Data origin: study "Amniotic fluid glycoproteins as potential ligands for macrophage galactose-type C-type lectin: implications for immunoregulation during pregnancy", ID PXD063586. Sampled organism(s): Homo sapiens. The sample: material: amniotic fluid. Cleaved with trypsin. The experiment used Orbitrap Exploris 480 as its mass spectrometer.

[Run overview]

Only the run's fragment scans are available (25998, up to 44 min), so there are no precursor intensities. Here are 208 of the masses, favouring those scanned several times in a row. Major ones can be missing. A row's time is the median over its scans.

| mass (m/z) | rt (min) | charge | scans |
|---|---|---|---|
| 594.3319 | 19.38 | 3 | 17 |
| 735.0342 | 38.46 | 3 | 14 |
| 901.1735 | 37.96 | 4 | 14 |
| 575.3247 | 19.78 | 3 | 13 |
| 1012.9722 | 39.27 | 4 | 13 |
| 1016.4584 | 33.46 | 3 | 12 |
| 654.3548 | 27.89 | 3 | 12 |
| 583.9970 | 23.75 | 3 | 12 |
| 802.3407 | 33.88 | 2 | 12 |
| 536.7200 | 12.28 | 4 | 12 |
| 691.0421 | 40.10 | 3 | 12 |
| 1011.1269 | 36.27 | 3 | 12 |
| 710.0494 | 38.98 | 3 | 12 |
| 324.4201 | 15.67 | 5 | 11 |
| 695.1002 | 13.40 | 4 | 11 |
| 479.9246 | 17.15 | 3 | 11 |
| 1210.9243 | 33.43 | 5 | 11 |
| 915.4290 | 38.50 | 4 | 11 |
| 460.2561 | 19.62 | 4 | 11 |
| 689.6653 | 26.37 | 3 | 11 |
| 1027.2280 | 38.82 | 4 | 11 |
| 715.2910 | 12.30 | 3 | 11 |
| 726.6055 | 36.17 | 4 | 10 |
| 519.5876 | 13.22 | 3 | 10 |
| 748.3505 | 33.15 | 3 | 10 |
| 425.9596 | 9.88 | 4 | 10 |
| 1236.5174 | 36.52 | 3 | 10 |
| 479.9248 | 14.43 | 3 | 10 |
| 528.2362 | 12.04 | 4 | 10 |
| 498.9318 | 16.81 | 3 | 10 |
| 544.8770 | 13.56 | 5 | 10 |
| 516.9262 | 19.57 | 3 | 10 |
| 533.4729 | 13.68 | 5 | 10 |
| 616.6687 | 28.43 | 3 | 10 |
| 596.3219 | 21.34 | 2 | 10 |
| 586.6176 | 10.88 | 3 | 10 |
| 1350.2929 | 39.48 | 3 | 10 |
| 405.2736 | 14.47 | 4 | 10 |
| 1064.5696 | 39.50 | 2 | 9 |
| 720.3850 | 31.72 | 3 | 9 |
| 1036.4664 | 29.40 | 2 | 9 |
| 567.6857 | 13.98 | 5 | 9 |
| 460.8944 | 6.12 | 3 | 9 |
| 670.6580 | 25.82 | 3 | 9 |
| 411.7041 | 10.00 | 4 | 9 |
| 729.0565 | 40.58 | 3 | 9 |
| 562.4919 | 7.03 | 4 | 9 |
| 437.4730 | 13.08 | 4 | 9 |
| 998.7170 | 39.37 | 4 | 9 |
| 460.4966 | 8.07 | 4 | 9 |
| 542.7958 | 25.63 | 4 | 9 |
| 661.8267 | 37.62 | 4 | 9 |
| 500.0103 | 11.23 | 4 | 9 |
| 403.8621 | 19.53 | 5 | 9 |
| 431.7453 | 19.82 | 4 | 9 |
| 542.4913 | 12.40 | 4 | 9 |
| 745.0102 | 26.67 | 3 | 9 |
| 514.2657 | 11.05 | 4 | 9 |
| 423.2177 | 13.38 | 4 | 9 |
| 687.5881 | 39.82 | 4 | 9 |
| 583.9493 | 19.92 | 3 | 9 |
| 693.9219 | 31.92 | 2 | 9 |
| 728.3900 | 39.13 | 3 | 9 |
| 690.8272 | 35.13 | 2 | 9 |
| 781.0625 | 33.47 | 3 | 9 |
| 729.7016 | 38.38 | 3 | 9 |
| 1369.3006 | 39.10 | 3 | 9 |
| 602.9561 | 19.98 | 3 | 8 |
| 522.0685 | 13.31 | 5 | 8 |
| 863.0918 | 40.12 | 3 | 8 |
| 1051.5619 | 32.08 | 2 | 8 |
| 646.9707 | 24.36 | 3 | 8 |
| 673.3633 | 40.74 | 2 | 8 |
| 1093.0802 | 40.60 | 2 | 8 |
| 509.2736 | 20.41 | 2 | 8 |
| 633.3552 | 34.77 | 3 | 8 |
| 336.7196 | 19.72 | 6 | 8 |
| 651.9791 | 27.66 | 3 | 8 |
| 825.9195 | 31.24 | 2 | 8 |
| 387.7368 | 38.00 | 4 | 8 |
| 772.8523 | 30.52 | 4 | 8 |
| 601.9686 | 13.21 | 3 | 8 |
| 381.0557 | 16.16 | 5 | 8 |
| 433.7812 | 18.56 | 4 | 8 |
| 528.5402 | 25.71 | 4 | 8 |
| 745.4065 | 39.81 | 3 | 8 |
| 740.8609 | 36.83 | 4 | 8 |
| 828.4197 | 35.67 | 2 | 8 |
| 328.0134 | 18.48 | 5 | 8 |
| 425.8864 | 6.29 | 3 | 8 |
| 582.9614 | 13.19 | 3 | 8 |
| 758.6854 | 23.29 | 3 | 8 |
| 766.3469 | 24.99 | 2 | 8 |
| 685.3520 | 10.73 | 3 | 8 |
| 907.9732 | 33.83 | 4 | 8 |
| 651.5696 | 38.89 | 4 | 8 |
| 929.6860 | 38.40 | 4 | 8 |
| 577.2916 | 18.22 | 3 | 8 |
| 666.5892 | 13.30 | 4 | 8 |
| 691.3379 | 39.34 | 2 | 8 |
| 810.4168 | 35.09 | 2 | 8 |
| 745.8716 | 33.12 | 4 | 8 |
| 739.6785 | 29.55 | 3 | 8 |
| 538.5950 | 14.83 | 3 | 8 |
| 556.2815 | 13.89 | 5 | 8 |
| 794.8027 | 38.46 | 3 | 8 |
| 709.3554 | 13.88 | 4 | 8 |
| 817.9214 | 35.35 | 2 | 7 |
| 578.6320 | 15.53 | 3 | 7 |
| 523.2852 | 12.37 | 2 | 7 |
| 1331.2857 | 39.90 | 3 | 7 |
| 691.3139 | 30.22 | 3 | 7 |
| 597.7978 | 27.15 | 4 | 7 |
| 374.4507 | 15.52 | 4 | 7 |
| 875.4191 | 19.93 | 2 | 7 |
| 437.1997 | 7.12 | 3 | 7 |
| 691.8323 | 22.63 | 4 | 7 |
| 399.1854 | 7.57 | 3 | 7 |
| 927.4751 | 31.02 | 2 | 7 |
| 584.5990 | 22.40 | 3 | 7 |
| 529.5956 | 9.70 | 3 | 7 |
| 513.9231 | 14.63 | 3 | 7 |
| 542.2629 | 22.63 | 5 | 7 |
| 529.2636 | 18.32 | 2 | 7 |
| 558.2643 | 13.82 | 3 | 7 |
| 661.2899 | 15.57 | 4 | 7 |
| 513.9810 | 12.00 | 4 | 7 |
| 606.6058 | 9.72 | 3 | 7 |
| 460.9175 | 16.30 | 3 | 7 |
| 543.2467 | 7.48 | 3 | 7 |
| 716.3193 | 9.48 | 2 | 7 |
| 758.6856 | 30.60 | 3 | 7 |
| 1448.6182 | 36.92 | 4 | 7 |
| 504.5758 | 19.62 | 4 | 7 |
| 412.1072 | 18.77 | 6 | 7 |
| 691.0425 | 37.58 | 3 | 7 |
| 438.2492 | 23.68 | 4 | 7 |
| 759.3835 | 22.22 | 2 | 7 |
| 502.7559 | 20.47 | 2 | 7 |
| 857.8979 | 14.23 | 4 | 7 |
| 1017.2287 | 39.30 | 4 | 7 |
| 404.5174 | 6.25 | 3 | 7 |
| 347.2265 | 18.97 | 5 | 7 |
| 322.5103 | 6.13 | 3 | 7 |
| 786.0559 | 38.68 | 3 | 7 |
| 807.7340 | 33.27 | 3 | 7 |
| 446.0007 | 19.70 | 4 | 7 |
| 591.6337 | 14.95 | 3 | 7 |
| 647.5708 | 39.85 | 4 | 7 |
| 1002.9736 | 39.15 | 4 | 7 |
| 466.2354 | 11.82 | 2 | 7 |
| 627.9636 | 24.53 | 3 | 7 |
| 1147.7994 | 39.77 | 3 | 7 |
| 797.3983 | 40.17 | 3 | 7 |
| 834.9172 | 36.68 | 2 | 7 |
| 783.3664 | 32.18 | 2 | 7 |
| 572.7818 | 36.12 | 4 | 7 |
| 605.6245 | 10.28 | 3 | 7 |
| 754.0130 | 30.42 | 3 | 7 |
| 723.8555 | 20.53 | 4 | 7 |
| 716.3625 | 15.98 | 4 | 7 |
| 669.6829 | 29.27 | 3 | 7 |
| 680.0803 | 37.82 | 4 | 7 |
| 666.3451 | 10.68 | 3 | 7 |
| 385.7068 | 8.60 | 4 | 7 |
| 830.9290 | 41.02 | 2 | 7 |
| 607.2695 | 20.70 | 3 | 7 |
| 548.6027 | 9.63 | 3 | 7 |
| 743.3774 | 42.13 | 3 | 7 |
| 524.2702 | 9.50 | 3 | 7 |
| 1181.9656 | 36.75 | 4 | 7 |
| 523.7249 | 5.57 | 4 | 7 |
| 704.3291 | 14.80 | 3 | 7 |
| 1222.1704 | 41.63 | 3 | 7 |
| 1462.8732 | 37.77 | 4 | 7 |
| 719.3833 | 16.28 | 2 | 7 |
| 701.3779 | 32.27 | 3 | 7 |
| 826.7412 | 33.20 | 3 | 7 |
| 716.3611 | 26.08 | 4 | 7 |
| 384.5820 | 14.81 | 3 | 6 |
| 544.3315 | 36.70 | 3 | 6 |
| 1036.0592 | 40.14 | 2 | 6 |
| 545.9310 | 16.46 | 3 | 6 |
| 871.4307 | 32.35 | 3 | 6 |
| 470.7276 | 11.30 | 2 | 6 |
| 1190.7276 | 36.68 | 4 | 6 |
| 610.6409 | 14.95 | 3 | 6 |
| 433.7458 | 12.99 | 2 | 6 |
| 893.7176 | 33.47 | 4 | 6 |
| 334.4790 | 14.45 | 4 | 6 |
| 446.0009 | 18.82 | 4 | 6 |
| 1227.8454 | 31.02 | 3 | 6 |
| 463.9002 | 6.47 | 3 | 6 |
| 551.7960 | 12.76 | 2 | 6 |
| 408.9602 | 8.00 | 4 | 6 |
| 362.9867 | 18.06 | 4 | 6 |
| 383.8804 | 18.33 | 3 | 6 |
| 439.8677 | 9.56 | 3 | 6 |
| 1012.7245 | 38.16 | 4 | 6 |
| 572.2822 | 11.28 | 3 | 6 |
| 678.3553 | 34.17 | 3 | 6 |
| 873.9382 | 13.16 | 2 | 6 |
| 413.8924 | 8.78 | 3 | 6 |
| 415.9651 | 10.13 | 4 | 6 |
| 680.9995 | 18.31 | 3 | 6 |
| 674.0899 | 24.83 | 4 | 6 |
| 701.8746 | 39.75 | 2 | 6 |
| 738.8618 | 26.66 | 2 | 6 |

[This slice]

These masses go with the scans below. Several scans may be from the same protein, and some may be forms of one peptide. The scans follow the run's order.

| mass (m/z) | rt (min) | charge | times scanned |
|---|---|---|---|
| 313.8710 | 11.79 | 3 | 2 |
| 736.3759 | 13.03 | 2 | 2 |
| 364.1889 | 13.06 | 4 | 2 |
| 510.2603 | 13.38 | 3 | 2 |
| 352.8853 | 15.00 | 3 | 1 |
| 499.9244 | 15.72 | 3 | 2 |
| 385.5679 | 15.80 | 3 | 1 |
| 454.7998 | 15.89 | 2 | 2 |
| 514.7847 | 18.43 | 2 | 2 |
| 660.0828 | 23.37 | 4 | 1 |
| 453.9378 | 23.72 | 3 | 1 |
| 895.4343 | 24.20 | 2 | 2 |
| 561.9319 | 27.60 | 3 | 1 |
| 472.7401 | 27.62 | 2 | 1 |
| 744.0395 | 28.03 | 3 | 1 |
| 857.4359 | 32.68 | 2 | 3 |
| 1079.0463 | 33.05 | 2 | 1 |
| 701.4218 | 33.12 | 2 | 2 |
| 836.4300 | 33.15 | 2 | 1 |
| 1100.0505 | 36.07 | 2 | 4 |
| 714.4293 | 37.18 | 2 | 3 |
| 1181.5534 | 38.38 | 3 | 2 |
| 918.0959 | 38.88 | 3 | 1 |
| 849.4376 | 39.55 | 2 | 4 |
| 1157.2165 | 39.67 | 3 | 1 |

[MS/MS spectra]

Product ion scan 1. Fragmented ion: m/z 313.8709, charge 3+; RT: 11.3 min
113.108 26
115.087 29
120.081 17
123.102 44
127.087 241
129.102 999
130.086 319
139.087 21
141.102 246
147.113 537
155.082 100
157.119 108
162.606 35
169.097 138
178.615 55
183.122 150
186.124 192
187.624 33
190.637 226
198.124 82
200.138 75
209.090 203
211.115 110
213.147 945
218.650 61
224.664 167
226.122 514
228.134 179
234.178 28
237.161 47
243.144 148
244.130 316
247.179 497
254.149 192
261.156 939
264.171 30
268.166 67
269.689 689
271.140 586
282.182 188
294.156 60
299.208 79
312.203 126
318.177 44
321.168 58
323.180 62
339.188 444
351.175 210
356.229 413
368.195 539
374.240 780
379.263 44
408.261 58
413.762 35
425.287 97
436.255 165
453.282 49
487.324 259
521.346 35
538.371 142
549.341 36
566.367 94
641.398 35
Best match: LK(+57.02)GPLLNK 0.80 / (+57.02)-LKGPLLNK 0.10
The site of the modification is ambiguous.
Ions assigned, taking the likeliest candidate: 129.102 y1-H2O | 130.086 y1-NH3 | 141.102 b2-H2O++ | 147.113 y1 | 187.624 y3++ | 243.144 y2-H2O | 244.130 y2-NH3 | 261.156 y2 | 268.166 int(GPL) | 282.182 b2-NH3 | 299.208 b2 | 356.229 b3 | 374.240 y3 | 413.762 y7++ | 425.287 a4 | 436.255 b4-NH3 | 453.282 b4 | 487.324 y4 | 538.371 a5 | 549.341 b5-NH3 | 566.367 b5 | 641.398 y6

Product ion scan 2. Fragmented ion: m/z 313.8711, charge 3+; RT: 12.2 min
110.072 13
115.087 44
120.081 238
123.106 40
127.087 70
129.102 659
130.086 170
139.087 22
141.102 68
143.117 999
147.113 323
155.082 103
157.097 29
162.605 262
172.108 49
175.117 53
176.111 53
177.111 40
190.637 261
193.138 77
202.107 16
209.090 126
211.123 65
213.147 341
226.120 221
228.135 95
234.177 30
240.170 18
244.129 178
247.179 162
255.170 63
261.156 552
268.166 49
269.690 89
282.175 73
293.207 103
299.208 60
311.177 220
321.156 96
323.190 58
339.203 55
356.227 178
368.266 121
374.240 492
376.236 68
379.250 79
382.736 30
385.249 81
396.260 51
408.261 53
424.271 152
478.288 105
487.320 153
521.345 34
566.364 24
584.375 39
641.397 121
Best match: (+57.02)-LKGPLLNK 0.80 / LK(+57.02)GPLLNK 0.10
The site of the modification is ambiguous.
Ions assigned, taking the likeliest candidate: 127.087 int(GP-CO) | 129.102 y1-H2O | 130.086 y1-NH3 | 141.102 b2-H2O++ | 143.117 a1 | 147.113 y1 | 155.082 int(GP) | 228.135 int(LN) | 244.129 y2-NH3 | 261.156 y2 | 268.166 int(GPL) | 299.208 b2 | 339.203 b3-NH3 | 356.227 b3 | 374.240 y3 | 385.249 y7++ | 396.260 int(KGPL) | 487.320 y4 | 566.364 b5 | 584.375 y5 | 641.397 y6

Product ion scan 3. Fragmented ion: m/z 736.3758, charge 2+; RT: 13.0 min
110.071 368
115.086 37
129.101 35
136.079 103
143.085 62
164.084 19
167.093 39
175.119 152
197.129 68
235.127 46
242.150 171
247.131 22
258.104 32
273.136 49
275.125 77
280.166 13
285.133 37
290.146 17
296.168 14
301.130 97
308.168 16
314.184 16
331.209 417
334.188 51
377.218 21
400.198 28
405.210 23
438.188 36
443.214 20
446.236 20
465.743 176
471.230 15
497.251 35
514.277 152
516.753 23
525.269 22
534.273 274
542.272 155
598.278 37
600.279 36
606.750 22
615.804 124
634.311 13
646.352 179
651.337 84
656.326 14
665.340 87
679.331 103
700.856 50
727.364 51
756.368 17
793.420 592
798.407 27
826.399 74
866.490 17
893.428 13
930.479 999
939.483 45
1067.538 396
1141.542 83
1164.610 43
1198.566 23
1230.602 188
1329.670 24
Best match: AAVYHHFISDGVR 0.99
Ions assigned: 110.071 imm. H | 115.086 a2 | 175.119 y1 | 242.150 b3 | 247.131 int(HH-CO) | 273.136 int(YH-CO) | 275.125 int(HH) | 285.133 int(HF) | 301.130 int(YH) | 314.184 y3-NH3 | 331.209 y3 | 377.218 a4 | 400.198 int(VYH) | 405.210 b4 | 438.188 int(YHH) | 446.236 y4 | 465.743 y8++ | 514.277 a5 | 525.269 y9-H2O++ | 534.273 y9++ | 542.272 b5 | 615.804 y10++ | 646.352 y6 | 651.337 a6 | 665.340 y11++ | 679.331 b6 | 700.856 y12++ | 727.364 p-H2O++ | 793.420 y7 | 798.407 a7 | 826.399 b7 | 930.479 y8 | 939.483 b8 | 1067.538 y9 | 1141.542 b10 | 1198.566 b11 | 1230.602 y10 | 1329.670 y11

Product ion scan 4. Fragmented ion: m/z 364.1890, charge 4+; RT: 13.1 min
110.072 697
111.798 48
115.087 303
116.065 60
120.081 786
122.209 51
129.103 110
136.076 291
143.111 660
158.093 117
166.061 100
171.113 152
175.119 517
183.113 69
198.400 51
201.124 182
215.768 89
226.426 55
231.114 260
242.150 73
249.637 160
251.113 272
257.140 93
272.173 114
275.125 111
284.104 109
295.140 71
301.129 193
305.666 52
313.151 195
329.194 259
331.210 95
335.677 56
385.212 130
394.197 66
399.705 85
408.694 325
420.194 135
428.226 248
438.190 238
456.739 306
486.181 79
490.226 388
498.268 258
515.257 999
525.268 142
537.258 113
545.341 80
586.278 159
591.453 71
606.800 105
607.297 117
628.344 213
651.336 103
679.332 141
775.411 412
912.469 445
Against scan 3, this peptide measures about 18.01 Da lighter. Recurring here: that scan's b3, b6, y1 and y3. Moved by the same mass, divided by the ion's charge: that scan's y4 to 428.226, y6 to 628.344, y7 to 775.411, y8 to 912.469, y8++ to 456.739.
Best match: AAVYHHFISD(-18.01)GVR 0.80 / AAVYHHFIS(-18.01)DGVR 0.05
The site of the modification is ambiguous.
Ions assigned, taking the likeliest candidate: 110.072 imm. H | 115.087 a2 | 120.081 imm. F | 136.076 imm. Y | 158.093 y1-NH3 | 171.113 int(AV) | 175.119 y1 | 183.113 int(IS-H2O) | 201.124 int(IS) | 242.150 b3 | 275.125 int(HH) | 301.129 int(YH) | 305.666 y6-H2O++ | 331.210 y3 | 428.226 y4 | 438.190 int(YHH) | 456.739 y8++ | 515.257 y5 | 525.268 y9++ | 537.258 int(VYHH) | 606.800 y10++ | 607.297 y10++ isotope | 628.344 y6 | 651.336 a6 | 679.332 b6 | 775.411 y7 | 912.469 y8

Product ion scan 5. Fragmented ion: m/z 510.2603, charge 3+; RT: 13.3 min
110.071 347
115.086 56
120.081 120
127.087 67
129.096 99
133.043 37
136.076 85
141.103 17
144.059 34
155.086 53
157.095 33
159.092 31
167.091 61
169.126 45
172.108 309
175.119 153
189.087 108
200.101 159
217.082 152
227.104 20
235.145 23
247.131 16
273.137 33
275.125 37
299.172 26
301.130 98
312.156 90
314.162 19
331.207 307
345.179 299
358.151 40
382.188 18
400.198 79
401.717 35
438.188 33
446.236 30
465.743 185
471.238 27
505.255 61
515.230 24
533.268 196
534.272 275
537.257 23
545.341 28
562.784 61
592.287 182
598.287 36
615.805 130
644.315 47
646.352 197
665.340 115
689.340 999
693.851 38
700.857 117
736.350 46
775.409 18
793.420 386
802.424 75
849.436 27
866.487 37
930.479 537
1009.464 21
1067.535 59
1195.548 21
Against scan 3, the neutral mass is about 57.02 Da heavier. Shared peaks include that scan's y7, y8, y8++, y9, y9++, y10++, y11++ and y12++. Shifted by that mass: that scan's b3 to 299.172, b6 to 736.350.
Best match: (+57.02)-AAVYHHFISDGVR 0.85
Ions assigned: 110.071 imm. H | 120.081 imm. F | 136.076 imm. Y | 157.095 int(GV) | 172.108 a2 | 175.119 y1 | 200.101 b2 | 247.131 int(HH-CO) | 273.137 int(YH-CO) | 275.125 int(HH) | 299.172 b3 | 301.130 int(YH) | 331.207 y3 | 400.198 int(VYH) | 438.188 int(YHH) | 446.236 y4 | 465.743 y8++ | 471.238 int(AVYH) | 533.268 y5 | 534.272 y9++ | 537.257 int(VYHH) | 615.805 y10++ | 646.352 y6 | 665.340 y11++ | 700.857 y12++ | 736.350 b6 | 775.409 y7-H2O | 793.420 y7 | 930.479 y8 | 1067.535 y9

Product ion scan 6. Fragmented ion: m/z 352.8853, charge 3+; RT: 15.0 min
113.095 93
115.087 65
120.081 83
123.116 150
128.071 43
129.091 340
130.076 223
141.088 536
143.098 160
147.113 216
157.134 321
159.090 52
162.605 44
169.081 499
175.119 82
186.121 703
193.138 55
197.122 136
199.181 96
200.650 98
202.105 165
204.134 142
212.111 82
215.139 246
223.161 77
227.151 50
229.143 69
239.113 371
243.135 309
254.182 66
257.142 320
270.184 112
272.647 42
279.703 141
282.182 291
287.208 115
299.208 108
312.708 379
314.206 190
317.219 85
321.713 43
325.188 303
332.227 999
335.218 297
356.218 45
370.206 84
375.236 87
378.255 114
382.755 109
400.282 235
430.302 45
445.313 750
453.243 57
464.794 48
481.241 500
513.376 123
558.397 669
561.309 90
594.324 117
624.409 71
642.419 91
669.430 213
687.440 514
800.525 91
Best match: QGALELIK(+57.02)K 0.45 / QGALELIKK(+57.02) 0.30
The site of the modification is ambiguous.
Ions assigned, taking the likeliest candidate: 147.113 y1 | 223.161 y3++ | 239.113 b3-H2O | 279.703 y4++ | 332.227 y2 | 335.218 y5-H2O++ | 356.218 int(LEL) | 370.206 b4 | 445.313 y3 | 464.794 y8++ | 481.241 b5-H2O | 558.397 y4 | 594.324 b6-H2O | 669.430 y5-H2O | 687.440 y5 | 800.525 y6

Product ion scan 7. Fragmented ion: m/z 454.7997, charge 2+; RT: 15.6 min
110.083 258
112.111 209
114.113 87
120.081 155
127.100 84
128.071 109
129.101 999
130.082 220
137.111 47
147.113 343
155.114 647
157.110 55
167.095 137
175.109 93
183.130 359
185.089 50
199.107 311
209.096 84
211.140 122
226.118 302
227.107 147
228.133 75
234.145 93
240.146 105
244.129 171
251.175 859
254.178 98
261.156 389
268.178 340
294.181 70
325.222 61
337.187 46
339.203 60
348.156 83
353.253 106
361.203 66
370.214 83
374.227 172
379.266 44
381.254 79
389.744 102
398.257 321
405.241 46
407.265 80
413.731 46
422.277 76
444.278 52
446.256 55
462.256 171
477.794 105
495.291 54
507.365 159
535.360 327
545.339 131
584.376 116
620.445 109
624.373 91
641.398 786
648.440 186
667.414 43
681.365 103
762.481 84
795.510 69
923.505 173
Best match: unknown

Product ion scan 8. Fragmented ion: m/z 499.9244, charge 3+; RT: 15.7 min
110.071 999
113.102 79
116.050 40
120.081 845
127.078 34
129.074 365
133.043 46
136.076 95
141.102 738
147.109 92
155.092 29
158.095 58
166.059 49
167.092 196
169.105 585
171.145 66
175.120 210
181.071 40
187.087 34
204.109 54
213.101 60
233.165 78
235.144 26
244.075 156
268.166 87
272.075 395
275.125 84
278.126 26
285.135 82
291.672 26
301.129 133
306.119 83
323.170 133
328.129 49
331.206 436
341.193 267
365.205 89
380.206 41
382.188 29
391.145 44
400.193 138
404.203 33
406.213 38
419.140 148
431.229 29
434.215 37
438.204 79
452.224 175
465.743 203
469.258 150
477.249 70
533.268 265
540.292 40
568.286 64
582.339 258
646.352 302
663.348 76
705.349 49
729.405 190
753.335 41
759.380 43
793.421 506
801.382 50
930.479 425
Relative to scan 3, this peptide measures about 26.01 Da heavier. The peaks in common include scan 3's y1, y3, y6, y7, y8 and y8++. Moved by the same mass: scan 3's b3 to 268.166, b4 to 431.229, b5 to 568.286, b6 to 705.349.
Best match: (+26.02)-AAVYHHFISDGVR 0.85
Ions assigned: 110.071 imm. H | 120.081 imm. F | 136.076 imm. Y | 141.102 a2 | 158.095 y1-NH3 | 175.120 y1 | 268.166 b3 | 275.125 int(HH) | 285.135 int(HF) | 301.129 int(YH) | 331.206 y3 | 431.229 b4 | 465.743 y8++ | 533.268 y5 | 540.292 a5 | 568.286 b5 | 646.352 y6 | 705.349 b6 | 793.421 y7 | 930.479 y8

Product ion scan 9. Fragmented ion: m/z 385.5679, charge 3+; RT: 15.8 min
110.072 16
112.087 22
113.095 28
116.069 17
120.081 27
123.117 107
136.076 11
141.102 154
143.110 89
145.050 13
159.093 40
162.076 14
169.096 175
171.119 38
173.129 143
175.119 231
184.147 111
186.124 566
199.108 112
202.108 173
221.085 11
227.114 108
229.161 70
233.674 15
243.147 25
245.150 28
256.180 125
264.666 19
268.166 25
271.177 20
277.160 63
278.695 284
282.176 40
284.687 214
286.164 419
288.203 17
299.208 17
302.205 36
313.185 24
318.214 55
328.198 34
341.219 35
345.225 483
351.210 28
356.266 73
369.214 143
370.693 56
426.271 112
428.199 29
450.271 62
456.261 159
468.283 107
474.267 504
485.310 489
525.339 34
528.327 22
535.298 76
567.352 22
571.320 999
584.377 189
Best match: (+57.02)-SLKVVPEGIR 0.50 / SLK(+57.02)VVPEGIR 0.25
The site of the modification is ambiguous.
Ions assigned, taking the likeliest candidate: 112.087 imm. R-NH3 | 175.119 y1 | 271.177 y2-NH3 | 277.160 y5-H2O++ | 286.164 y5++ | 288.203 y2 | 328.198 y3-NH3 | 341.219 b6++ | 345.225 y3 | 369.214 b3-NH3 | 456.261 y4-H2O | 468.283 b4-NH3 | 474.267 y4 | 485.310 b4 | 567.352 b5-NH3 | 571.320 y5 | 584.377 b5

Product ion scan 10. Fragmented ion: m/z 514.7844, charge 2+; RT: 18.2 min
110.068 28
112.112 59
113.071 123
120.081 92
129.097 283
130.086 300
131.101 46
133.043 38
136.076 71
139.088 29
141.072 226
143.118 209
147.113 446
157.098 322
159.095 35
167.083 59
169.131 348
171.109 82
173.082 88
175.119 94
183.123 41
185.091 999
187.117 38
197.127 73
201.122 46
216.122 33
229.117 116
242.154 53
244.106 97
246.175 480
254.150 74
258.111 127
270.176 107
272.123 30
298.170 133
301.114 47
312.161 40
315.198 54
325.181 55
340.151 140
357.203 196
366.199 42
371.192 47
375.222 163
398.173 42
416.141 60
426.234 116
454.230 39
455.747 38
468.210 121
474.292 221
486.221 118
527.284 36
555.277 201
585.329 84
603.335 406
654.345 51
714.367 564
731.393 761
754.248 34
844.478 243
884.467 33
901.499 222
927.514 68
Best match: (+26.02)-TGLQEVEVK 0.90
Ions assigned: 130.086 y1-NH3 | 147.113 y1 | 157.098 a2 | 167.083 b2-H2O | 185.091 b2 | 201.122 int(EV-CO) | 229.117 int(EV) | 366.199 y6++ | 371.192 int(LQE) | 375.222 y3 | 426.234 b4 | 474.292 y4 | 486.221 int(QEVE) | 527.284 a5 | 555.277 b5 | 585.329 y5-H2O | 603.335 y5 | 654.345 b6 | 714.367 y6-NH3 | 731.393 y6 | 844.478 y7 | 884.467 y8-NH3 | 901.499 y8

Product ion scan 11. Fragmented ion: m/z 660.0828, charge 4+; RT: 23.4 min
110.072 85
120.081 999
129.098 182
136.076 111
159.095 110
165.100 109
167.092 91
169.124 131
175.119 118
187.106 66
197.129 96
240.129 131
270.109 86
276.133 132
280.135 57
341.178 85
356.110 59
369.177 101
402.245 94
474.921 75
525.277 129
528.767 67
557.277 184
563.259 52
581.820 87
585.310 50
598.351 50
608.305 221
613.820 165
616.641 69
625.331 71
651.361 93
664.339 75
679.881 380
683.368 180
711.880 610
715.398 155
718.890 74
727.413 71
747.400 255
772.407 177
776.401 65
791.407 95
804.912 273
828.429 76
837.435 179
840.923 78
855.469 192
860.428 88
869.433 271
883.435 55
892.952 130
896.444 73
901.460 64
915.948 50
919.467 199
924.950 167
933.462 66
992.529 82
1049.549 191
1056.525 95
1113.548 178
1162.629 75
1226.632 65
Best match: none found

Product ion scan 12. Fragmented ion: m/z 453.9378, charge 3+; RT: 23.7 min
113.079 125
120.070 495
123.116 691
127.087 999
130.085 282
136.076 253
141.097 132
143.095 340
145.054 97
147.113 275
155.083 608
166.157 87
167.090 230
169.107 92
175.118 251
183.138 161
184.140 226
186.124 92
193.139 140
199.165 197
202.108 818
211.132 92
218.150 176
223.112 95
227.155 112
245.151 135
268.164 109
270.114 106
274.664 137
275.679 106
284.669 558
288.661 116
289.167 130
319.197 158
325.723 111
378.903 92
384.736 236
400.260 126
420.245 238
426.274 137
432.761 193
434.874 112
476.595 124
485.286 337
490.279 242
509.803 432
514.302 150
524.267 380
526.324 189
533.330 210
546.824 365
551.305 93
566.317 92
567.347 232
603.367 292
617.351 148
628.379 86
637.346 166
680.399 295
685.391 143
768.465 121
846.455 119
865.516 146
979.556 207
Best match: GPLLNK(+57.02)FLTTAK 0.75
Ions assigned: 127.087 a2 | 130.085 y1-NH3 | 147.113 y1 | 155.083 b2 | 218.150 y2 | 268.164 b3 | 319.197 y3 | 420.245 y4 | 490.279 y8++ | 533.330 y5 | 546.824 y9++ | 603.367 y10++ | 680.399 p++ | 865.516 y7 | 979.556 y8

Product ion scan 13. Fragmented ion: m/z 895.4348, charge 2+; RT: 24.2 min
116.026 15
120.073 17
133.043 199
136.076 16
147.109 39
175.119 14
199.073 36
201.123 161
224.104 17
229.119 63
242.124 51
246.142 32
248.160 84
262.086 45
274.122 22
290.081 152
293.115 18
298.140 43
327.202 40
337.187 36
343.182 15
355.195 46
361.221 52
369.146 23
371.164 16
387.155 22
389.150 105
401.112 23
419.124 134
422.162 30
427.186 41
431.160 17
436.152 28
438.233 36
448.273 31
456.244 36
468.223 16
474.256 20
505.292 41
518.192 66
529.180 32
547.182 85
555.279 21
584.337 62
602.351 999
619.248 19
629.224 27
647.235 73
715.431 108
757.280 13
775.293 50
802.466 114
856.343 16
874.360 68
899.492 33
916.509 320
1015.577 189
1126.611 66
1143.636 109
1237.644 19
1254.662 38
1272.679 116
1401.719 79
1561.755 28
Best match: DIC(+57.02)EEQVNSLPGSITK 0.99
Ions assigned: 133.043 imm. C(cam) | 201.123 a2 | 229.119 b2 | 248.160 y2 | 262.086 int(C(+57.02)E-CO) | 274.122 int(IC(+57.02)) | 290.081 int(C(+57.02)E) | 355.195 int(SLPG) | 389.150 b3 | 401.112 int(C(+57.02)EE-H2O) | 419.124 int(C(+57.02)EE) | 448.273 y4 | 456.244 int(PGSIT) | 505.292 y5 | 518.192 b4 | 547.182 int(C(+57.02)EEQ) | 584.337 y6-H2O | 602.351 y6 | 629.224 b5-H2O | 647.235 b5 | 715.431 y7 | 757.280 b6-H2O | 775.293 b6 | 802.466 y8 | 856.343 b7-H2O | 874.360 b7 | 916.509 y9 | 1015.577 y10 | 1126.611 y11-NH3 | 1143.636 y11 | 1254.662 y12-H2O | 1272.679 y12 | 1401.719 y13 | 1561.755 y14

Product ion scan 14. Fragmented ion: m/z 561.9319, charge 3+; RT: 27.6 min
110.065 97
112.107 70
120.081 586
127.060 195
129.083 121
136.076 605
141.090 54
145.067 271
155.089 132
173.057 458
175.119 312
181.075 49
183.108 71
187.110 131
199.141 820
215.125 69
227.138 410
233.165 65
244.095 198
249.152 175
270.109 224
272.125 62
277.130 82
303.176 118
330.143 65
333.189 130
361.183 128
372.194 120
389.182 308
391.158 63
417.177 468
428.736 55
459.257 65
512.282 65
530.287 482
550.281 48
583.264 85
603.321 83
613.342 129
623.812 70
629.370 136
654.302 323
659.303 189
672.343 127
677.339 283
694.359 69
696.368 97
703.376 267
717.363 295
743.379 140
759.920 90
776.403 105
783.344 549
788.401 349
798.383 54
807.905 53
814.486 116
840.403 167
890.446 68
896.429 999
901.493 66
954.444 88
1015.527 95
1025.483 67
Best match: (+26.02)-AGDFLEANYM(+15.99)NLQR 0.85
Ions assigned: 120.081 imm. F | 136.076 imm. Y | 175.119 y1 | 270.109 b3 | 303.176 y2 | 389.182 a4 | 417.177 b4 | 613.342 y5-CH4SO | 659.303 b6 | 677.339 y5 | 776.403 y6-CH4SO | 840.403 y6 | 890.446 y7-CH4SO | 954.444 y7 | 1025.483 y8

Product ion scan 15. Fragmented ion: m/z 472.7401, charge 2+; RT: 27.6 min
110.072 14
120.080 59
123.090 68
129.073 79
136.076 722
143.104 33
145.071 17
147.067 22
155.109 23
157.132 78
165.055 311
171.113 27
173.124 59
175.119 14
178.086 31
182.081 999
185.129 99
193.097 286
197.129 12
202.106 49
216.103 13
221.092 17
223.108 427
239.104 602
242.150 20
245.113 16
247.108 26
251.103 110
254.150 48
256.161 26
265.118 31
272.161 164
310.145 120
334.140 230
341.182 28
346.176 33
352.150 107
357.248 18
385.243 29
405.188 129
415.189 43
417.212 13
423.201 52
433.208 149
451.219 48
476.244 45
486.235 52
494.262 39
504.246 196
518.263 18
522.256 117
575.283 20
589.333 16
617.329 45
Best match: SYTVAIAGY 0.99
Ions assigned: 136.076 imm. Y | 157.132 int(AI-CO) | 171.113 int(VA) | 182.081 y1 | 185.129 int(AI) | 221.092 y2-H2O | 223.108 a2 | 239.104 y2 | 242.150 int(IAG) | 247.108 int(YT-H2O) | 251.103 b2 | 254.150 int(TVA-H2O) | 265.118 int(YT) | 272.161 int(TVA) | 334.140 b3-H2O | 352.150 b3 | 385.243 int(TVAI) | 433.208 b4-H2O | 451.219 b4 | 494.262 y5 | 504.246 b5-H2O | 522.256 b5 | 617.329 b6-H2O

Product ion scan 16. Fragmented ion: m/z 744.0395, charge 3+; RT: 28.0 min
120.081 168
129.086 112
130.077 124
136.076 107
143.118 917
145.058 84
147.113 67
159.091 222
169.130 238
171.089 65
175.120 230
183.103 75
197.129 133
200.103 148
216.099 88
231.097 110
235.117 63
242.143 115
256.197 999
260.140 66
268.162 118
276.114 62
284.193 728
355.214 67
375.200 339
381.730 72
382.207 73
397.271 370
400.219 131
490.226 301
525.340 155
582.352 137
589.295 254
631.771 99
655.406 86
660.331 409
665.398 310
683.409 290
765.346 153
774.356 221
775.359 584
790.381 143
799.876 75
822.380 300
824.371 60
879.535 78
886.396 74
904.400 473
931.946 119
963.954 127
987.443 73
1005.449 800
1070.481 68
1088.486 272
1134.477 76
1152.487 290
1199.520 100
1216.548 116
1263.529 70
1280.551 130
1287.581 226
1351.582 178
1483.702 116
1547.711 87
Best match: (+57.02)-ILLQGTPVAQM(+15.99)TEDAVDAER 0.60
Ions assigned: 143.118 a1 | 175.120 y1 | 197.129 int(PV) | 200.103 int(AQ) | 231.097 int(TE) | 375.200 y3 | 400.219 int(LQGT) | 490.226 y4 | 525.340 b4 | 589.295 y5 | 631.771 y11-H2O++ | 660.331 y6 | 665.398 b6-H2O | 683.409 b6 | 765.346 y14-H2O++ | 774.356 y14++ | 775.359 y7 | 879.535 b8 | 886.396 y8-H2O | 904.400 y8 | 987.443 y9-H2O | 1005.449 y9 | 1088.486 y10-CH4SO | 1134.477 y10-H2O | 1152.487 y10 | 1216.548 y11-CH4SO | 1263.529 y11-NH3 | 1280.551 y11 | 1287.581 y12-CH4SO | 1351.582 y12 | 1483.702 y14-CH4SO | 1547.711 y14

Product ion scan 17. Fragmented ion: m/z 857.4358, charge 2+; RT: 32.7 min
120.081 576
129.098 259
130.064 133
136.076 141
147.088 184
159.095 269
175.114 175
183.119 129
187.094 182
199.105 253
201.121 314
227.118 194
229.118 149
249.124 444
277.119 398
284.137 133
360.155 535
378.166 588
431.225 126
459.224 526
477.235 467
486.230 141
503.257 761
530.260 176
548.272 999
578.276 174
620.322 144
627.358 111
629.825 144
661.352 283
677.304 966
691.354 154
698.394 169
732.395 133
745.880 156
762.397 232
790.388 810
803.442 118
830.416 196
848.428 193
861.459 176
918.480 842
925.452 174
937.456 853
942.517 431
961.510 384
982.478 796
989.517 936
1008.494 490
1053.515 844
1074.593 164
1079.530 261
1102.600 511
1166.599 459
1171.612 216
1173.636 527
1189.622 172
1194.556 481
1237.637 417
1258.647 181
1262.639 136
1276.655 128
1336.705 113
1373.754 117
Best match: (+26.02)-SYTVAIAGYALAQM(+15.99)GR 0.85
Ions assigned: 136.076 imm. Y | 249.124 a2 | 277.119 b2 | 360.155 b3-H2O | 378.166 b3 | 459.224 b4-H2O | 477.235 b4 | 530.260 b5-H2O | 548.272 b5 | 578.276 y5 | 627.358 y6-CH4SO | 661.352 b6 | 691.354 y6 | 698.394 y7-CH4SO | 732.395 b7 | 762.397 y7 | 848.428 p-H2O++ | 861.459 y8-CH4SO | 918.480 y9-CH4SO | 925.452 y8 | 982.478 y9 | 989.517 y10-CH4SO | 1053.515 y10 | 1102.600 y11-CH4SO | 1166.599 y11 | 1173.636 y12-CH4SO | 1189.622 b12-H2O | 1237.637 y12 | 1336.705 y13 | 1373.754 y14-CH4SO

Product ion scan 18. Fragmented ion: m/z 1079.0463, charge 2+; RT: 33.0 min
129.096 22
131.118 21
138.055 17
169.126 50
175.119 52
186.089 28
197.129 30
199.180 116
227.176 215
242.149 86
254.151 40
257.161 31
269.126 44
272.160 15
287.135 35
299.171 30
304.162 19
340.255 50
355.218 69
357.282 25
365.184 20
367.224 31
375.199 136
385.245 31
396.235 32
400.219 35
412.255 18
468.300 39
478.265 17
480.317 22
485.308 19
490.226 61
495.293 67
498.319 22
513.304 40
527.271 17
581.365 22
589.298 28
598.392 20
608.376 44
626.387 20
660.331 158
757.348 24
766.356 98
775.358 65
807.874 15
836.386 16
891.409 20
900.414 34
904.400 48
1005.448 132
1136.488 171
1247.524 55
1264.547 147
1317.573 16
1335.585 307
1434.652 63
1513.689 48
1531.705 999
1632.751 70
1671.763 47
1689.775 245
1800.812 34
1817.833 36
Best match: ILLQGTPVAQMTEDAVDAER 0.99
Ions assigned: 175.119 y1 | 186.089 int(QG) | 197.129 int(PV) | 199.180 a2 | 227.176 b2 | 242.149 int(LQ) | 287.135 y2-NH3 | 299.171 int(LQG) | 304.162 y2 | 375.199 y3 | 400.219 int(LQGT) | 412.255 int(LLQG) | 490.226 y4 | 589.298 y5 | 598.392 a6 | 608.376 b6-H2O | 626.387 b6 | 660.331 y6 | 757.348 y7-H2O | 766.356 y14++ | 775.358 y7 | 807.874 y15-H2O++ | 836.386 y16-H2O++ | 900.414 y17-H2O++ | 904.400 y8 | 1005.448 y9 | 1136.488 y10 | 1247.524 y11-NH3 | 1264.547 y11 | 1317.573 y12-H2O | 1335.585 y12 | 1434.652 y13 | 1513.689 y14-H2O | 1531.705 y14 | 1632.751 y15 | 1671.763 y16-H2O | 1689.775 y16 | 1800.812 y17-NH3 | 1817.833 y17

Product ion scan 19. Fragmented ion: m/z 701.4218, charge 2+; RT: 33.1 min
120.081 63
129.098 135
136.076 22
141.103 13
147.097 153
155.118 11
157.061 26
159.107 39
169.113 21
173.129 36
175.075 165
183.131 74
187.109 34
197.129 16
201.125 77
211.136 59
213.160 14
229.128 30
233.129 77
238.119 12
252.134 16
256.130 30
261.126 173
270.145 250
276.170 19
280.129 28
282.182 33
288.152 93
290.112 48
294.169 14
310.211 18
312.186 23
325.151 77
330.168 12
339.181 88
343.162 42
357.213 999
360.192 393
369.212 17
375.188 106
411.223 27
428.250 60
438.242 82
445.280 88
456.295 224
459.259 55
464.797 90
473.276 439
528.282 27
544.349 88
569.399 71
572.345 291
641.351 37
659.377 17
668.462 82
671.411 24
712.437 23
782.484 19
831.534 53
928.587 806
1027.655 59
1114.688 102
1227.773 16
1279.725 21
Best match: SSLSVPYVIVPLK 0.99
Ions assigned: 136.076 imm. Y | 157.061 b2-H2O | 270.145 b3-H2O | 288.152 b3 | 310.211 int(IVP) | 360.192 int(VPY) | 375.188 b4 | 459.259 int(VPYV) | 464.797 y8++ | 473.276 int(PYVI) | 569.399 y5 | 572.345 int(PYVIV) | 668.462 y6 | 831.534 y7 | 928.587 y8 | 1027.655 y9 | 1114.688 y10 | 1227.773 y11

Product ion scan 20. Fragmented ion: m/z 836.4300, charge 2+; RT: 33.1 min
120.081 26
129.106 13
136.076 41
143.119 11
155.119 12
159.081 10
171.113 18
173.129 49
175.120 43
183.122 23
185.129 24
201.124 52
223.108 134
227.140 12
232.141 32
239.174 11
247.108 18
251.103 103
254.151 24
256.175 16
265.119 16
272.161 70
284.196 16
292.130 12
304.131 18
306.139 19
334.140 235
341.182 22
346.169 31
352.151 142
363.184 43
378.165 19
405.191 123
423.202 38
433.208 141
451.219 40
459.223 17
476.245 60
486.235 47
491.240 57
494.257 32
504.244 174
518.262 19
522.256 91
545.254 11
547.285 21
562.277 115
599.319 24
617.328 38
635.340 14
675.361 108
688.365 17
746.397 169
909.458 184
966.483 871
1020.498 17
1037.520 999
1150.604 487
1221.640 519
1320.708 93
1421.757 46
Relative to scan 15, this peptide measures about 727.38 Da heavier. The peaks in common include scan 15's b2, b3, b4 and b5. Moved by the same mass: scan 15's y1 to 909.458 (y8 here), y2 to 966.483 (y9 here), y5 to 1221.640 (y12 here).
Best match: SYTVAIAGYALAQMGR 0.99
Ions assigned: 136.076 imm. Y | 143.119 int(VA-CO) | 171.113 int(VA) | 173.129 int(TV-CO) | 175.120 y1 | 185.129 int(AI) | 201.124 int(TV) | 223.108 a2 | 232.141 y2 | 247.108 int(YT-H2O) | 251.103 b2 | 254.151 int(TVA-H2O) | 265.119 int(YT) | 272.161 int(TVA) | 284.196 int(VAI) | 292.130 int(AGY) | 334.140 b3-H2O | 352.151 b3 | 363.184 y3 | 433.208 b4-H2O | 451.219 b4 | 491.240 y4 | 504.244 b5-H2O | 522.256 b5 | 545.254 y5-NH3 | 562.277 y5 | 617.328 b6-H2O | 635.340 b6 | 675.361 y6 | 688.365 b7-H2O | 746.397 y7 | 909.458 y8 | 966.483 y9 | 1020.498 y10-NH3 | 1037.520 y10 | 1150.604 y11 | 1221.640 y12 | 1320.708 y13 | 1421.757 y14

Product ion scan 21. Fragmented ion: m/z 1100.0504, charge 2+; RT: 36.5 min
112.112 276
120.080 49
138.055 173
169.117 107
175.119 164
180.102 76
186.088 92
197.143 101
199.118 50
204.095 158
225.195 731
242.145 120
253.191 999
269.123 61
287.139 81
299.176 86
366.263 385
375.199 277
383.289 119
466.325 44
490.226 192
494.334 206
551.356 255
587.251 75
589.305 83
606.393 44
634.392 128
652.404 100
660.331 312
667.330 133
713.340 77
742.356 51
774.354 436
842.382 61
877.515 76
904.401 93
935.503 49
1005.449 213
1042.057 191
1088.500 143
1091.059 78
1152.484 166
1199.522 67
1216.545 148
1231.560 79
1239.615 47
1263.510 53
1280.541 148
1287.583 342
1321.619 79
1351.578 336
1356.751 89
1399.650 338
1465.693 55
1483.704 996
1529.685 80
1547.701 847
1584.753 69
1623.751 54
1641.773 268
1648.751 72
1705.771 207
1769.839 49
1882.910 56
Against scan 18, the neutral mass is about 42.01 Da heavier. Shared peaks include scan 18's y1, y3, y4, y6, y8 and y9.
Best match: (+26.02)-ILLQGTPVAQM(+15.99)TEDAVDAER 0.80
Ions assigned: 112.112 a1 | 175.119 y1 | 186.088 int(QG) | 225.195 a2 | 253.191 b2 | 287.139 y2-NH3 | 375.199 y3 | 490.226 y4 | 494.334 b4 | 551.356 b5 | 634.392 b6-H2O | 652.404 b6 | 660.331 y6 | 742.356 y14-CH4SO++ | 774.354 y14++ | 904.401 y8 | 1005.449 y9 | 1152.484 y10 | 1216.545 y11-CH4SO | 1263.510 y11-NH3 | 1280.541 y11 | 1287.583 y12-CH4SO | 1351.578 y12 | 1483.704 y14-CH4SO | 1529.685 y14-H2O | 1547.701 y14 | 1584.753 y15-CH4SO | 1641.773 y16-CH4SO | 1648.751 y15 | 1705.771 y16 | 1769.839 y17-CH4SO | 1882.910 y18-CH4SO

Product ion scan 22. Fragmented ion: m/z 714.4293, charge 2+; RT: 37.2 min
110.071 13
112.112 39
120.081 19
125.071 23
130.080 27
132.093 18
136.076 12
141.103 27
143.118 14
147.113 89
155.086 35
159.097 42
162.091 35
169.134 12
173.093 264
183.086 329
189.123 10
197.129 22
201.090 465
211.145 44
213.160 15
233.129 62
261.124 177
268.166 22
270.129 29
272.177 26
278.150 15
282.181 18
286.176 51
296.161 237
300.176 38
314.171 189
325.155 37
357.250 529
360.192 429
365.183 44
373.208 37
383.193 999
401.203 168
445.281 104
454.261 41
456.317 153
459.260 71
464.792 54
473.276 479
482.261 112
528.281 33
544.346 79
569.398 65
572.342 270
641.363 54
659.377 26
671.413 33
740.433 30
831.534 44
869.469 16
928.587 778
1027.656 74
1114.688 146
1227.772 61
Compared with scan 19, this peptide measures about 26.02 Da heavier. Shared peaks include that scan's y5, y7, y8, y8++, y9, y10 and y11. Moved by the same mass: scan 19's b3 to 314.171, b4 to 401.203.
Best match: (+26.02)-SSLSVPYVIVPLK 0.80
Ions assigned: 136.076 imm. Y | 147.113 y1 | 169.134 int(VP-CO) | 173.093 a2 | 197.129 int(VP) | 201.090 b2 | 211.145 int(PL) | 213.160 int(VI) | 233.129 int(PY-CO) | 261.124 int(PY) | 286.176 a3 | 296.161 b3-H2O | 314.171 b3 | 357.250 y3 | 360.192 int(VPY) | 373.208 a4 | 383.193 b4-H2O | 401.203 b4 | 456.317 y4 | 459.260 int(VPYV) | 464.792 y8++ | 473.276 int(PYVI) | 482.261 b5-H2O | 569.398 y5 | 572.342 int(PYVIV) | 831.534 y7 | 928.587 y8 | 1027.656 y9 | 1114.688 y10 | 1227.772 y11

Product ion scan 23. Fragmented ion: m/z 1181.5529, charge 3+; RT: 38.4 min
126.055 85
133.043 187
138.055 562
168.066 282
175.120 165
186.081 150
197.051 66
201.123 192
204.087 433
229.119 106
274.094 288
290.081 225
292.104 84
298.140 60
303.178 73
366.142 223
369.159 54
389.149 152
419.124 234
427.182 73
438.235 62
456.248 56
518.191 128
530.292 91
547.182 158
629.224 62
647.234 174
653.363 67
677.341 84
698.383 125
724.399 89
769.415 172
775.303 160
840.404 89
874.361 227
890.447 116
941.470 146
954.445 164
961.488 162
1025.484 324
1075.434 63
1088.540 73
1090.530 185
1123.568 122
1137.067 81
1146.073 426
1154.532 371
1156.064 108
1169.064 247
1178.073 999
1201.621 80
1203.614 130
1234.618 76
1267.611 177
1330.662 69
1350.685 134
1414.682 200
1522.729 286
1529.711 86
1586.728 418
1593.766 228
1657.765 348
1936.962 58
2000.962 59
Relative to scan 13, this peptide measures about 1752.78 Da heavier. Recurring here: that scan's b2, b3, b4, b5, b6 and b7. Moved by the same mass: that scan's y2 to 2000.962 (y16 here).
Best match: DIC(+57.02)EEQVNSLPGSITK(+114.03)AGDFLEANYM(+15.99)NLQR 0.85
Ions assigned: 133.043 imm. C(cam) | 175.120 y1 | 201.123 a2 | 229.119 b2 | 290.081 int(C(+57.02)E) | 303.178 y2 | 389.149 b3 | 419.124 int(C(+57.02)EE) | 456.248 int(PGSIT) | 518.191 b4 | 547.182 int(C(+57.02)EEQ) | 629.224 b5-H2O | 647.234 b5 | 677.341 y5 | 775.303 b6 | 840.404 y6 | 874.361 b7 | 890.447 y7-CH4SO | 954.445 y7 | 961.488 y8-CH4SO | 1025.484 y8 | 1075.434 b9 | 1090.530 y9-CH4SO | 1146.073 y20-CH4SO++ | 1154.532 y9 | 1169.064 y20-H2O++ | 1178.073 y20++ | 1203.614 y10-CH4SO | 1234.618 y21++ | 1267.611 y10 | 1350.685 y11-CH4SO | 1414.682 y11 | 1522.729 y13-CH4SO | 1529.711 y12 | 1586.728 y13 | 1593.766 y14-CH4SO | 1657.765 y14 | 2000.962 y16

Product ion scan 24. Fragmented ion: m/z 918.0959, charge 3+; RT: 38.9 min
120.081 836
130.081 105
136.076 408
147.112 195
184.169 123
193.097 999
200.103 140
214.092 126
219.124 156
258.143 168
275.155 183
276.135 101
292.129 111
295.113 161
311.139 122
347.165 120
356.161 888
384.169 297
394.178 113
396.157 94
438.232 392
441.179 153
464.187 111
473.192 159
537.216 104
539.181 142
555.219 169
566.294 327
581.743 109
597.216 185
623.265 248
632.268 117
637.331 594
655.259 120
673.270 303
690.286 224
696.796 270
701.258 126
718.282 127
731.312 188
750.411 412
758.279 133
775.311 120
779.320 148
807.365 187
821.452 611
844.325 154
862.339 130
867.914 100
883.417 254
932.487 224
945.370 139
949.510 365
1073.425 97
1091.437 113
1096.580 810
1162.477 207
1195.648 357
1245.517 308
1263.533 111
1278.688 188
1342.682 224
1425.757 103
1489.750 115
Best match: (+57.02)-YYGGGYGSTQATFM(+15.99)VFQALAQYQK 0.25
Ions assigned: 120.081 imm. F | 136.076 imm. Y | 147.112 y1 | 193.097 a1 | 200.103 int(QA) | 258.143 y2-NH3 | 276.135 int(FQ) | 292.129 int(QY) | 295.113 int(FM(+15.99)) | 356.161 a2 | 394.178 int(FM(+15.99)V) | 396.157 int(TFM(+15.99)) | 438.232 y3 | 441.179 b3 | 537.216 b5-H2O | 555.219 b5 | 566.294 y4 | 637.331 y5 | 690.286 a6 | 718.282 b6 | 750.411 y6 | 775.311 b7 | 821.452 y7 | 844.325 b8-H2O | 862.339 b8 | 932.487 y8-NH3 | 945.370 b9-H2O | 949.510 y8 | 1073.425 b10-H2O | 1091.437 b10 | 1096.580 y9 | 1162.477 b11 | 1195.648 y10 | 1245.517 b12-H2O | 1263.533 b12 | 1278.688 y11-CH4SO | 1342.682 y11 | 1425.757 y12-CH4SO | 1489.750 y12

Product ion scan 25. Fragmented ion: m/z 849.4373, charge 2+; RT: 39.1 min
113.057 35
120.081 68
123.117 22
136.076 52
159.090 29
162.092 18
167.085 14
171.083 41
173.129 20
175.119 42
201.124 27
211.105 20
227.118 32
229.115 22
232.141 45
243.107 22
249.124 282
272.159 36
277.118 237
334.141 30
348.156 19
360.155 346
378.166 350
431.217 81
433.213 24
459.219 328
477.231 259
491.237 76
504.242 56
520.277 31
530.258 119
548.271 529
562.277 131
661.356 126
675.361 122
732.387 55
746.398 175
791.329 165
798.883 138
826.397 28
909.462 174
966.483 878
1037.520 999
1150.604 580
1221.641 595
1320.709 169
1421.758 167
Compared with scan 17, this peptide measures about 16.00 Da lighter. The peaks in common include scan 17's b2, b3, b4, b5, b6 and b7. Shifted by that mass: that scan's y5 to 562.277, y6 to 675.361, y7 to 746.398, y8 to 909.462, y9 to 966.483.
Best match: (+26.02)-SYTVAIAGYALAQMGR 0.75
Ions assigned: 136.076 imm. Y | 173.129 int(TV-CO) | 175.119 y1 | 201.124 int(TV) | 232.141 y2 | 249.124 a2 | 272.159 int(TVA) | 277.118 b2 | 360.155 b3-H2O | 378.166 b3 | 477.231 b4 | 491.237 y4 | 520.277 a5 | 530.258 b5-H2O | 548.271 b5 | 562.277 y5 | 661.356 b6 | 675.361 y6 | 732.387 b7 | 746.398 y7 | 909.462 y8 | 966.483 y9 | 1037.520 y10 | 1150.604 y11 | 1221.641 y12 | 1320.709 y13 | 1421.758 y14

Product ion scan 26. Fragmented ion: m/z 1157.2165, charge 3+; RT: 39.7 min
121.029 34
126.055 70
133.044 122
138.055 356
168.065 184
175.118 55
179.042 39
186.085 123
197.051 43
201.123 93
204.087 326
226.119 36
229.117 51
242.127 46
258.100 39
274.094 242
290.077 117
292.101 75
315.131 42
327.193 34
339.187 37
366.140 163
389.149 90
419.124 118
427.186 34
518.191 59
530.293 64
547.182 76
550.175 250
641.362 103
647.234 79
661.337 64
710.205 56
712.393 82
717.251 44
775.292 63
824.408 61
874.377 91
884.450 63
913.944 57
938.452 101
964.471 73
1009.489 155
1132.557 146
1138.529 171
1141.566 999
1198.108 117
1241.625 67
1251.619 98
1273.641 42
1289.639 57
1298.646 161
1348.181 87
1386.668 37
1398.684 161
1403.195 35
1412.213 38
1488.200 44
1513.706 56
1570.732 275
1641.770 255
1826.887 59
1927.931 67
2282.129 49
Relative to scan 13, this peptide measures about 1679.77 Da heavier. Recurring here: that scan's b2, b3, b4, b5 and b6. Moved by the same mass: that scan's y2 to 1927.931 (y16 here), y6 to 2282.129 (y20 here).
Best match: DIC(+57.02)EEQVNSLPGSITK(+57.02)AGDFLEANYMNLQR 0.90
Ions assigned: 133.044 imm. C(cam) | 175.118 y1 | 201.123 a2 | 229.117 b2 | 315.131 int(EAN) | 389.149 b3 | 419.124 int(C(+57.02)EE) | 518.191 b4 | 547.182 int(C(+57.02)EEQ) | 641.362 int(PGSITK(+57.02)) | 647.234 b5 | 775.292 b6 | 824.408 y6 | 913.944 y15++ | 938.452 y7 | 964.471 y16++ | 1009.489 y8 | 1132.557 y20-H2O++ | 1138.529 y9 | 1141.566 y20++ | 1198.108 y21++ | 1241.625 y22++ | 1251.619 y10 | 1289.639 y23-H2O++ | 1298.646 y23++ | 1348.181 y24++ | 1398.684 y11 | 1403.195 y25-H2O++ | 1412.213 y25++ | 1513.706 y12 | 1570.732 y13 | 1641.770 y14 | 1826.887 y15 | 1927.931 y16 | 2282.129 y20

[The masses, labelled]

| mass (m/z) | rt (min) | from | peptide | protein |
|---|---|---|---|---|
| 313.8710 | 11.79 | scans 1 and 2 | (+57.02)-LKGPLLNK (site uncertain) | C3 |
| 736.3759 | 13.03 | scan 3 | AAVYHHFISDGVR | C3 |
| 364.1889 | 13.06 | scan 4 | AAVYHHFISD(-18.01)GVR (site uncertain) | C3 |
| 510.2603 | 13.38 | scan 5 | (+57.02)-AAVYHHFISDGVR | C3 |
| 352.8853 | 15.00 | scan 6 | QGALELIK(+57.02)K (only a guess) | C3, if the peptide is right |
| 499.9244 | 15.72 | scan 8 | (+26.02)-AAVYHHFISDGVR | C3 |
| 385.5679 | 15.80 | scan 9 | (+57.02)-SLKVVPEGIR (only a guess) | C3, if the peptide is right |
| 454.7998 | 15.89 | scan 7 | unassigned | - |
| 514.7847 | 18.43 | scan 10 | (+26.02)-TGLQEVEVK | C3 |
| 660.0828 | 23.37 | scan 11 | unassigned | - |
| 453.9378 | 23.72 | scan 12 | GPLLNK(+57.02)FLTTAK (uncertain) | C3, if the peptide is right |
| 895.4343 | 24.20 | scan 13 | DIC(+57.02)EEQVNSLPGSITK | C3 |
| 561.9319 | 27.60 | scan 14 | (+26.02)-AGDFLEANYM(+15.99)NLQR | C3 |
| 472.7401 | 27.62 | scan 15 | SYTVAIAGY | C3 |
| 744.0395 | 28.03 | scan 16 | (+57.02)-ILLQGTPVAQM(+15.99)TEDAVDAER (uncertain) | C3, if the peptide is right |
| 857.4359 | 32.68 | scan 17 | (+26.02)-SYTVAIAGYALAQM(+15.99)GR | C3 |
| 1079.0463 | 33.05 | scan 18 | ILLQGTPVAQMTEDAVDAER | C3 |
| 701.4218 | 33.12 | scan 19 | SSLSVPYVIVPLK | C3 |
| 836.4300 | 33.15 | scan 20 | SYTVAIAGYALAQMGR | C3 |
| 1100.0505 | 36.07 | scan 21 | (+26.02)-ILLQGTPVAQM(+15.99)TEDAVDAER (uncertain) | C3, if the peptide is right |
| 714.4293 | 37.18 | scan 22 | (+26.02)-SSLSVPYVIVPLK (uncertain) | C3, if the peptide is right |
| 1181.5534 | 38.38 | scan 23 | DIC(+57.02)EEQVNSLPGSITK(+114.03)AGDFLEANYM(+15.99)NLQR | C3 |
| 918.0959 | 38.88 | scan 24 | (+57.02)-YYGGGYGSTQATFM(+15.99)VFQALAQYQK (only a guess) | C3, if the peptide is right |
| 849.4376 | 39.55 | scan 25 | (+26.02)-SYTVAIAGYALAQMGR (uncertain) | C3, if the peptide is right |
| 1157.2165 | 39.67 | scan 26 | DIC(+57.02)EEQVNSLPGSITK(+57.02)AGDFLEANYMNLQR | C3 |

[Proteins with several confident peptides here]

- Scans 1, 2, 3, 4, 5, 8, 10, 13, 14, 15, 17, 18, 19, 20, 23 and 26: 10 peptides of Complement C3 (C3, P01024). These scans cover residues 892-926, 980-999 and 1156-1209 of its 1663 residues. Scans 6, 9, 12, 16, 21, 22, 24 and 25 may belong here too.